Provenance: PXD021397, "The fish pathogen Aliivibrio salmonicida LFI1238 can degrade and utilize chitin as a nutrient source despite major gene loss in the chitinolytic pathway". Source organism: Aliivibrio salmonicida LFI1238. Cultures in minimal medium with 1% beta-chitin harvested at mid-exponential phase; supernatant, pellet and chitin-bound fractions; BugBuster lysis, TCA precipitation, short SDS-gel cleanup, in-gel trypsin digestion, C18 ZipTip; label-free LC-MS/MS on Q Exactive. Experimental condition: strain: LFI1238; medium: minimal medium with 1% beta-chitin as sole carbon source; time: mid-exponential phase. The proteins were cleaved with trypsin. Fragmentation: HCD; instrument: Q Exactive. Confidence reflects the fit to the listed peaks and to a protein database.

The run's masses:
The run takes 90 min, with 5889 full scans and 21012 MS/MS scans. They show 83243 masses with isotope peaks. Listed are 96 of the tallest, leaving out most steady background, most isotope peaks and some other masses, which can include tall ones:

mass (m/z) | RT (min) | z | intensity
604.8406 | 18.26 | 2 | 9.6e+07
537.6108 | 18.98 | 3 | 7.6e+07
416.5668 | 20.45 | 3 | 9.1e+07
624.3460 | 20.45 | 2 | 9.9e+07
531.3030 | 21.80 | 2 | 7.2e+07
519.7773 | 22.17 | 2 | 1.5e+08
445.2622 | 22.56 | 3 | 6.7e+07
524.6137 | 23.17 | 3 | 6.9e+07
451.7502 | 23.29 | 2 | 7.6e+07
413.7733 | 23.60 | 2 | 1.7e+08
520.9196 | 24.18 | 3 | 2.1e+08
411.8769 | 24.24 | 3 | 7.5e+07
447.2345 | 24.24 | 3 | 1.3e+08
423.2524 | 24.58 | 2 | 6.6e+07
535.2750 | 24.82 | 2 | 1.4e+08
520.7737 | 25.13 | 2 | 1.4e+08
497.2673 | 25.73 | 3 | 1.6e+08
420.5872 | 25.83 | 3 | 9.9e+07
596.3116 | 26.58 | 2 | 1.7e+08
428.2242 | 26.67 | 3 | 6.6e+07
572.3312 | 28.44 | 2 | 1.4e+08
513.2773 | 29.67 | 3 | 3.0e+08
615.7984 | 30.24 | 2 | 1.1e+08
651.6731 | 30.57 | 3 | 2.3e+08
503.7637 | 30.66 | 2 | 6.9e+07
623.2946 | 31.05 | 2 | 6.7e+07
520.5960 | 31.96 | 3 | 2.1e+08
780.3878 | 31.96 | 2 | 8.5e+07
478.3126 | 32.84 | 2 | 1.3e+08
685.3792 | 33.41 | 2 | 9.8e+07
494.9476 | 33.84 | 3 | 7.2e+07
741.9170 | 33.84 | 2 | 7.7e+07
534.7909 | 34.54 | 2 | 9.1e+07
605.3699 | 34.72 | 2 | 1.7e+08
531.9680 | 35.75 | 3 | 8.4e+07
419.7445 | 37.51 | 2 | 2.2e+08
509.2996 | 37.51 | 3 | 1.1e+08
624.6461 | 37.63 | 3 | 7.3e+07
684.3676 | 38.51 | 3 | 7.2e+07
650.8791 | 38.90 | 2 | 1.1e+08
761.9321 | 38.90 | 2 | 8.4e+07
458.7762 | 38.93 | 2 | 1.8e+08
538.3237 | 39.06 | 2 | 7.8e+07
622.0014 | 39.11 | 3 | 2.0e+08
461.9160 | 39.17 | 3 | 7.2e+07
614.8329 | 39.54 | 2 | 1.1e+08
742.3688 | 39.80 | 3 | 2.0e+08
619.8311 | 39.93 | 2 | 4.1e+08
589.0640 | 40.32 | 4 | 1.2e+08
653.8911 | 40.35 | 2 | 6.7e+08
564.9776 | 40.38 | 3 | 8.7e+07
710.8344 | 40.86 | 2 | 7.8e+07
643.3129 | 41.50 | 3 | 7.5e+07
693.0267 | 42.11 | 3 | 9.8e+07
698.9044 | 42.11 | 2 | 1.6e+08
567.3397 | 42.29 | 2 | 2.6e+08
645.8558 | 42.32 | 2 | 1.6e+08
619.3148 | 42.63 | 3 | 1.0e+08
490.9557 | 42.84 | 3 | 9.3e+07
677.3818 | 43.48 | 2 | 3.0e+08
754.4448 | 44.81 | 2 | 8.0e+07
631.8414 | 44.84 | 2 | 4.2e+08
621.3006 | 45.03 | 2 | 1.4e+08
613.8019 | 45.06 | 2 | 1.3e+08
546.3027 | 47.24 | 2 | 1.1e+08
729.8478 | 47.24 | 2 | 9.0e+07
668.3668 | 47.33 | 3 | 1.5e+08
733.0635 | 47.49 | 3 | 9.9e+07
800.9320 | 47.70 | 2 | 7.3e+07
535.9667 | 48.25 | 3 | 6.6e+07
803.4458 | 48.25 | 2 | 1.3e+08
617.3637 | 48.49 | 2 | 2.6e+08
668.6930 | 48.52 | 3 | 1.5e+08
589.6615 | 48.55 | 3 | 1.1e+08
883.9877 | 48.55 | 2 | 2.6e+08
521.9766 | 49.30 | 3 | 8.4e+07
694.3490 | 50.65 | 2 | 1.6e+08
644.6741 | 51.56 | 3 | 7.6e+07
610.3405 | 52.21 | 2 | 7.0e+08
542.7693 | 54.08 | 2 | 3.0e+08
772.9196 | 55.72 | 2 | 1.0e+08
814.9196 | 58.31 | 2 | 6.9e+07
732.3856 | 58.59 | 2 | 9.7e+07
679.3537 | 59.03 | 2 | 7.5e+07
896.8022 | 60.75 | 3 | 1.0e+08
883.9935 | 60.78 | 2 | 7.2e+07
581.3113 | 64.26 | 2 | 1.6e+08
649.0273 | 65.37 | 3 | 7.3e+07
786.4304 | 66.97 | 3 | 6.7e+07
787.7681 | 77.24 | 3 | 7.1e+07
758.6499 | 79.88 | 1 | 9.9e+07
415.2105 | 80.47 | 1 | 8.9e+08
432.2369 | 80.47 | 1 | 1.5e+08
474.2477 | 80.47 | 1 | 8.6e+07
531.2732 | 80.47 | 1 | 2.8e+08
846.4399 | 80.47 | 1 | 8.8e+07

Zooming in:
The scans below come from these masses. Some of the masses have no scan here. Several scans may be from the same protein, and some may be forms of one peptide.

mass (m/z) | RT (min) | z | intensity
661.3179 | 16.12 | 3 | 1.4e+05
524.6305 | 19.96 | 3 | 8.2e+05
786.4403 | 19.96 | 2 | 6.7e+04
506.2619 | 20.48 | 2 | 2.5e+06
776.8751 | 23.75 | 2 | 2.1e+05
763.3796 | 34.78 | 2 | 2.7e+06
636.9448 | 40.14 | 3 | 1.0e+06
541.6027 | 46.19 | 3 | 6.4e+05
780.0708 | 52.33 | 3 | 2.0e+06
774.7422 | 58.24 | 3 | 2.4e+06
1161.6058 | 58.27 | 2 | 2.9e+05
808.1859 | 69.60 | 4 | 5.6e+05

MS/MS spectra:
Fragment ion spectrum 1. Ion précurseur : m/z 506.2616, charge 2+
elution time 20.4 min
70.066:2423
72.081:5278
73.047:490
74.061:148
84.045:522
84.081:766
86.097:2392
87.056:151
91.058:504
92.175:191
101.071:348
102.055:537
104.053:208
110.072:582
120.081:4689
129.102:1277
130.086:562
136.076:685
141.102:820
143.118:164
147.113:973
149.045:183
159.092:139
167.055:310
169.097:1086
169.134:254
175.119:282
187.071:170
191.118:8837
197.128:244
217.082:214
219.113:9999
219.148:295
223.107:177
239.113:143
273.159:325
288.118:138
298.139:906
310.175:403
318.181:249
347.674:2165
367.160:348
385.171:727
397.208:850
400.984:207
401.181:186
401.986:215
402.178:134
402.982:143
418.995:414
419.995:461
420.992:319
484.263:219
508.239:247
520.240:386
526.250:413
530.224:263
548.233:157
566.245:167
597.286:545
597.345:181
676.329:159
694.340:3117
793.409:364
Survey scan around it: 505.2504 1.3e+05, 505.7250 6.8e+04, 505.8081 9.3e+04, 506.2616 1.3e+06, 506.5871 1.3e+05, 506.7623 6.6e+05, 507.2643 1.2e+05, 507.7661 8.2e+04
Fragment ions:
immonium P	70.066
immonium V	72.081
immonium E-H2O	84.045
immonium K-NH3	84.081
immonium E	102.055
immonium F	120.081
y1-H2O	129.102
y1-NH3	130.086
immonium Y	136.076
internal-PA-CO	141.102
y1	147.113
internal-PA	169.097
internal-VP-CO	169.134
a2	191.118
internal-VP	197.128
internal-ES	217.082
b2	219.113
internal-AES	288.118
internal-PAE	298.139
y2	310.175
b3	318.181
y6^2	347.674
internal-PAES	385.171
y3	397.208
y4-H2O	508.239
y4	526.250
internal-PAESY	548.233
y5	597.286
y6-H2O	676.329
y6	694.340
y7	793.409
Ranking:
- AFVPAESYK [very strong, 99%]
Protein: Pyruvate dehydrogenase E1 component (aceE, B6ELF6)

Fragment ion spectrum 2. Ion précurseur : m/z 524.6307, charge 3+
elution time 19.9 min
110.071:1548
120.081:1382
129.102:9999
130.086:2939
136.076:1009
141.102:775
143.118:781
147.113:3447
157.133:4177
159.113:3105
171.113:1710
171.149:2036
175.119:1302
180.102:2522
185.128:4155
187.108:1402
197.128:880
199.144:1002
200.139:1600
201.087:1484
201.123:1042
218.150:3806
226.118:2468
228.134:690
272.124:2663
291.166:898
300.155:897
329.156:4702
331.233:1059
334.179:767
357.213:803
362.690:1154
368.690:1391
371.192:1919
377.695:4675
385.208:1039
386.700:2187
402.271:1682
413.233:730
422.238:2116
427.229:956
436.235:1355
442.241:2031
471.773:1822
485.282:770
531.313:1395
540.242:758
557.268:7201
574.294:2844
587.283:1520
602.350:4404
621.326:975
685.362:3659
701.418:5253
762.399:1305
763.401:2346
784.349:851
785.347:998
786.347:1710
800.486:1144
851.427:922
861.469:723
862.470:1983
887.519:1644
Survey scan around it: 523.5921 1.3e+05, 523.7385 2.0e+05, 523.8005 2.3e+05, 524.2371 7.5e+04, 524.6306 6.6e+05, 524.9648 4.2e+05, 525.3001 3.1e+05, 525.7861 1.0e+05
Fragment ions:
y1-H2O	129.102
y1-NH3	130.086
internal-VA-CO	143.118
y1	147.113
internal-AI-CO	157.133
internal-SV-CO	159.113
internal-VA	171.113
internal-VV-CO	171.149
internal-AI	185.128
internal-SV	187.108
internal-VV	199.144
y2-H2O	200.139
internal-AE	201.087
y2-NH3	201.123
y2	218.150
internal-AEA	272.124
internal-VAE	300.155
b3	329.156
y3	331.233
b6-H2O^2	334.179
internal-IDK	357.213
internal-VAEA	371.192
b7-H2O^2	377.695
internal-AEAI	385.208
b7^2	386.700
y4	402.271
b8-H2O^2	427.229
b8^2	436.235
b4	442.241
y5	531.313
b5-NH3	540.242
b5	557.268
y6	602.350
b12^2	621.326
b6	685.362
y7	701.418
y8	800.486
y9	887.519
Ranking:
- RGDIDKSVVAEAIAK [very strong, 99%]
Protein: Pyruvate dehydrogenase E1 component (aceE, B6ELF6)

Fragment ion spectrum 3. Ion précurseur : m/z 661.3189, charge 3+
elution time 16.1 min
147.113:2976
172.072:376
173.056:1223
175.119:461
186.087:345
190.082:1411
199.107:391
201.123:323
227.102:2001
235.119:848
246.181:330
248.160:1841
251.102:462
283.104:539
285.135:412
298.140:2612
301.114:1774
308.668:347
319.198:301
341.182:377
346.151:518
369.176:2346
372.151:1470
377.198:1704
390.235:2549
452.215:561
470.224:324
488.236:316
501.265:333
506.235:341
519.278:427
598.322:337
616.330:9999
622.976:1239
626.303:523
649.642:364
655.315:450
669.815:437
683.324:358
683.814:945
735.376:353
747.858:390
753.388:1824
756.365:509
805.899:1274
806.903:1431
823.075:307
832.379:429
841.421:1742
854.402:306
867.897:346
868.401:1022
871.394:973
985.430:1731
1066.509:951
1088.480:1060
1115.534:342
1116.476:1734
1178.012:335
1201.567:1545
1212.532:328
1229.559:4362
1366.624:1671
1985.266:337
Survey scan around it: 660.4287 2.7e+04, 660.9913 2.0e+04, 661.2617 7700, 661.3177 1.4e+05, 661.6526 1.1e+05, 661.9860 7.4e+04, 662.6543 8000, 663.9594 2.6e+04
Fragment ions:
y1	147.113
b2	173.056
internal-GQ	186.087
internal-PE-CO	199.107
internal-PE	227.102
internal-HP	235.119
y2	248.160
b3-H2O	283.104
internal-PEA	298.140
b3	301.114
y6^2	308.668
y3	319.198
internal-PEAA	369.176
b4	372.151
y7^2	377.198
y4	390.235
internal-PEAAT	470.224
y5-H2O	501.265
y5	519.278
y6-H2O	598.322
y6	616.330
y17^3	622.976
precursor-H2O^3	655.315
b12^2	683.814
y7-H2O	735.376
y13-NH3^2	747.858
y7	753.388
b7	756.365
y14^2	805.899
b15^2	832.379
y15^2	841.421
b16^2	867.897
b8	871.394
b9	985.430
a10	1088.480
b10	1116.476
a11	1201.567
b11-NH3	1212.532
b11	1229.559
b12	1366.624
Ranking:
- DGQAVERDNMLHPEAATK [very strong, 99%]
Protein: Pyruvate dehydrogenase E1 component (aceE, B6ELF6)

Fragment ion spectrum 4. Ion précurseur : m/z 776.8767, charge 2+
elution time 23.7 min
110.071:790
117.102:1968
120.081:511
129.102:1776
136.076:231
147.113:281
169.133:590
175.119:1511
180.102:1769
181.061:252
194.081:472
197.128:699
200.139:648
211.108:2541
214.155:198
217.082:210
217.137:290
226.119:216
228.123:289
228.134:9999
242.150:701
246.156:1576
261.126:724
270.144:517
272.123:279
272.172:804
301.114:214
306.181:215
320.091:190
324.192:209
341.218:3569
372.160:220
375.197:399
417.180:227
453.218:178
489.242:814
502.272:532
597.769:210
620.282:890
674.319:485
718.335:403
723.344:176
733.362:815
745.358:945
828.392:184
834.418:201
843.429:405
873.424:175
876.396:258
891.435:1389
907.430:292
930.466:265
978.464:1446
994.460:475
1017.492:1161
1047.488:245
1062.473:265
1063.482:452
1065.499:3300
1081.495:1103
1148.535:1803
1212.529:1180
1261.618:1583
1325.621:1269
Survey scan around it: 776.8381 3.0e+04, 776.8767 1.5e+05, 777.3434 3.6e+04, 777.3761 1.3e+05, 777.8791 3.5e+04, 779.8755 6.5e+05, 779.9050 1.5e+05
Fragment ions:
y1	175.119
a2	200.139
b2-NH3	211.108
internal-QL-CO	214.155
b2	228.134
internal-QL	242.150
y2	246.156
internal-LM(ox)	261.126
b3-NH3	324.192
b3	341.218
y3	375.197
y4	489.242
y11-H2O^2	597.769
y5	620.282
y13-H2O^2	718.335
y6	733.362
y7	834.418
y8-H2O	873.424
y8	891.435
y9	978.464
b10-NH3	1047.488
y10	1065.499
y11-CH4SO	1148.535
y11	1212.529
y12-CH4SO	1261.618
y12	1325.621
Ranking:
- VQLM(ox)SSGTIMNEAR [very strong, 99%]
Protein: Pyruvate dehydrogenase E1 component (aceE, B6ELF6)

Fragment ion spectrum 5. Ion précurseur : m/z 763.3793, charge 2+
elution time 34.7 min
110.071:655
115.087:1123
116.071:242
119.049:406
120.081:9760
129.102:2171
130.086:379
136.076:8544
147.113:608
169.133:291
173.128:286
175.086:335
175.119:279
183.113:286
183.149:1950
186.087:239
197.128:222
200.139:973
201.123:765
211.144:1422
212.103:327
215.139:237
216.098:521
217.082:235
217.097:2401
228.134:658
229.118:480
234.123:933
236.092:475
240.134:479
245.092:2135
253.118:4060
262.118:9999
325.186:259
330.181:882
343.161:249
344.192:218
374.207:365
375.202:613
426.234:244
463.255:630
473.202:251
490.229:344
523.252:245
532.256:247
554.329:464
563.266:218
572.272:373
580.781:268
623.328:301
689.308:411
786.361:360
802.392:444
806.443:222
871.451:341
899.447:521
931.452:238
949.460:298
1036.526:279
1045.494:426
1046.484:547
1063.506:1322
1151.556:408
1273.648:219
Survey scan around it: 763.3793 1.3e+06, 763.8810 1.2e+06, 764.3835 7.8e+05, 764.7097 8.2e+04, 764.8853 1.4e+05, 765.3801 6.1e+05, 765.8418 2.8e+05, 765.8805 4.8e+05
Fragment ions:
immonium F	120.081
immonium Y	136.076
internal-PL-CO	183.149
internal-NI-CO	200.139
internal-ID-CO	201.123
internal-PL	211.144
internal-NP	212.103
internal-TN	216.098
internal-DT	217.082
internal-NI	228.134
internal-ID	229.118
a2	234.123
b2-NH3	245.092
y2	253.118
b2	262.118
internal-NPL	325.186
internal-NID	343.161
internal-KTN	344.192
internal-PLY	374.207
b3	375.202
internal-TNPL	426.234
y4	463.255
b4-NH3	473.202
b4	490.229
b9-H2O^2	523.252
b9^2	532.256
b10-NH3^2	572.272
b10^2	580.781
y7	806.443
b8-H2O	931.452
b8	949.460
y9	1036.526
b9-H2O	1045.494
b9-NH3	1046.484
b9	1063.506
y10	1151.556
b11	1273.648
Ranking:
- FNIDTEKTNPLYA [very strong, 99%]
Protein: Pyruvate dehydrogenase E1 component (aceE, B6ELF6)

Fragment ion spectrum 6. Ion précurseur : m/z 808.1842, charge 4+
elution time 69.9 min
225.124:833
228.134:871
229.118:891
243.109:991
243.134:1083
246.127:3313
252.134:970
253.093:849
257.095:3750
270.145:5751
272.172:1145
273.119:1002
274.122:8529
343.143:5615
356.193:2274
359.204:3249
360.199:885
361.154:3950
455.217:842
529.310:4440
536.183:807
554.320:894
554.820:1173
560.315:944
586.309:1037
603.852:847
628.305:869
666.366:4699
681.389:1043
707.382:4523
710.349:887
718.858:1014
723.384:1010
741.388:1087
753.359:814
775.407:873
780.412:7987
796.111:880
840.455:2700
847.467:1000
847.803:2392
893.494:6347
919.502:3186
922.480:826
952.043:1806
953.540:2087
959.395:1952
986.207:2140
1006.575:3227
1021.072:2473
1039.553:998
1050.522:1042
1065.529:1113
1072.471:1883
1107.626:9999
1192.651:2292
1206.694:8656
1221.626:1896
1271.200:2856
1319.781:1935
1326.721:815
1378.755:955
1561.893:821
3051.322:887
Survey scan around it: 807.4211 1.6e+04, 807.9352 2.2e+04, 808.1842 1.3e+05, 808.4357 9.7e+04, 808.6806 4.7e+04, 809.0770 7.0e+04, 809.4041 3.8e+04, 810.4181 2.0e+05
Fragment ions: no assignments
Ranking: no confident match
Some peaks fit a peptide that may have been co-isolated: C(cam)PDYLFYIAESLLVIDHQTK [z=3] - b4 536.183, y5 628.305, y6 741.388, y7 840.455, y8 953.540, b7 959.395

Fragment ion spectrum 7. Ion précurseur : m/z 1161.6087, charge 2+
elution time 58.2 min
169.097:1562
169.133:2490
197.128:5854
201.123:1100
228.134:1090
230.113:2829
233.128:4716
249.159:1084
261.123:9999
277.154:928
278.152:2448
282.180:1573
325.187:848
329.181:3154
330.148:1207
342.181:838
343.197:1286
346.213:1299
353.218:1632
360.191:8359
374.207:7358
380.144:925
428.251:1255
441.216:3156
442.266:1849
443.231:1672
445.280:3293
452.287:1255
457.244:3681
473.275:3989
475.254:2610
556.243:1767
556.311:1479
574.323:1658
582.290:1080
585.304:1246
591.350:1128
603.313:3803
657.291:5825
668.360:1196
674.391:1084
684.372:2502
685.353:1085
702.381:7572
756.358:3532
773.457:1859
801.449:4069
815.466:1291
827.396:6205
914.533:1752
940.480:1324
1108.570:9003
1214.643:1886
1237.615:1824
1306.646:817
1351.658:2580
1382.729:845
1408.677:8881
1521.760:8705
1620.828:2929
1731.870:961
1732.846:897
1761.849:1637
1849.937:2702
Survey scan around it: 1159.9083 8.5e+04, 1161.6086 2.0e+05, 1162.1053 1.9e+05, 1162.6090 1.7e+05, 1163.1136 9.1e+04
Fragment ions:
internal-PA	169.097
a2	169.133
b2	197.128
internal-VT	201.123
internal-QV	228.134
internal-TQ	230.113
internal-YI-CO	249.159
y2-NH3	261.123
internal-YI	277.154
y2	278.152
internal-PAI	282.180
internal-ITQ-H2O	325.187
internal-TQV	329.181
b3-H2O	342.181
internal-ITQ	343.197
internal-PAIA	353.218
b3	360.191
internal-PYI	374.207
internal-TDY	380.144
y3	441.216
internal-ITQV	442.266
a4	445.280
internal-PAIAV	452.287
b4	473.275
internal-PYIT	475.254
y4	556.243
b5-H2O	556.311
b5	574.323
internal-PYITQ	603.313
y5	657.291
a6	674.391
b6-H2O	684.372
b6-NH3	685.353
b6	702.381
y6	756.358
a7	773.457
b7	801.449
y7	827.396
b8	914.533
y8	940.480
y10	1108.570
b11	1214.643
y11	1237.615
y12	1351.658
b13	1382.729
y13	1408.677
y14	1521.760
y15	1620.828
y16-NH3	1731.870
y17	1849.937
Ranking:
- VPYITQVLGNEPAIAVTDYMK [very strong, 99%]
Protein: Pyruvate dehydrogenase E1 component (aceE, B6ELF6)

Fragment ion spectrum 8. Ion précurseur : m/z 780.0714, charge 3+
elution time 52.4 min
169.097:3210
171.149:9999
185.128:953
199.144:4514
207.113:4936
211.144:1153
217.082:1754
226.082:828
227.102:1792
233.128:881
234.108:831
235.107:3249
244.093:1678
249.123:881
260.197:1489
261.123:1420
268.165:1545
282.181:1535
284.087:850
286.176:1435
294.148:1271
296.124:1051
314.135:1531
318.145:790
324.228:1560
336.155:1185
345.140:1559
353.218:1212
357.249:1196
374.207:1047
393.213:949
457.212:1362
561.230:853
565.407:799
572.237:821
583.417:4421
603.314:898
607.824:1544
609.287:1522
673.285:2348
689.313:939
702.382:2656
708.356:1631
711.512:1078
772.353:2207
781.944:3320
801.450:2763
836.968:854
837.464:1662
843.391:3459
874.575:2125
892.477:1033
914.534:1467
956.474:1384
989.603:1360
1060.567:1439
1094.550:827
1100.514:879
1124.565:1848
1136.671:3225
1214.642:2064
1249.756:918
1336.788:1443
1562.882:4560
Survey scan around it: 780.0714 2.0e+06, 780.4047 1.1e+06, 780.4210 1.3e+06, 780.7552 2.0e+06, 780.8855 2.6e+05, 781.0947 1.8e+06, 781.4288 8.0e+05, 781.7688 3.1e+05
Relative to scan 7, this peptide measures about 15.99 Da heavier. The peaks in common include scan 7's b6, b7, b8 and b11. Moved by the same mass: that scan's y2 to 294.148, y3 to 457.212, y4 to 572.237, y5 to 673.285, y6 to 772.353.
Fragment ions:
internal-PAI	282.181
y2	294.148
internal-PAIA	353.218
internal-PYI	374.207
y3-CH4SO	393.213
y3	457.212
y4	572.237
internal-PYITQ	603.314
y5-CH4SO	609.287
y5	673.285
b6	702.382
y6-CH4SO	708.356
y6	772.353
b7	801.450
y7	843.391
y8-CH4SO	892.477
b8	914.534
y8	956.474
y10-CH4SO	1060.567
y10	1124.565
b11	1214.642
Ranking:
- VPYITQVLGNEPAIAVTDYM(ox)K [very strong, 99%]
Protein: Pyruvate dehydrogenase E1 component (aceE, B6ELF6)

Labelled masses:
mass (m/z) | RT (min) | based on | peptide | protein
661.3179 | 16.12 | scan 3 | DGQAVERDNMLHPEAATK | aceE
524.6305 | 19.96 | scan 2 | RGDIDKSVVAEAIAK | aceE
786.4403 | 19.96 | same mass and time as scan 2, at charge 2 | RGDIDKSVVAEAIAK | aceE
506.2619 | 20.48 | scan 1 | AFVPAESYK | aceE
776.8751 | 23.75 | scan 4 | VQLM(ox)SSGTIMNEAR | aceE
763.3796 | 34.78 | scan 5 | FNIDTEKTNPLYA | aceE
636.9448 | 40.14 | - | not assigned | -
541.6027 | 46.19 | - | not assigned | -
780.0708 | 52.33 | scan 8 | VPYITQVLGNEPAIAVTDYM(ox)K | aceE
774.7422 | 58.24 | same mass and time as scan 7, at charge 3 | VPYITQVLGNEPAIAVTDYMK | aceE
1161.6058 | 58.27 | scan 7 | VPYITQVLGNEPAIAVTDYMK | aceE
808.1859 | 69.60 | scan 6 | not assigned | -

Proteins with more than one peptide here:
- Scans 1, 2, 3, 4, 5, 7 and 8: 6 peptides of Pyruvate dehydrogenase E1 component (aceE, B6ELF6). These scans cover residues 727-740, 768-806, 814-822 and 860-887 of its 887 residues.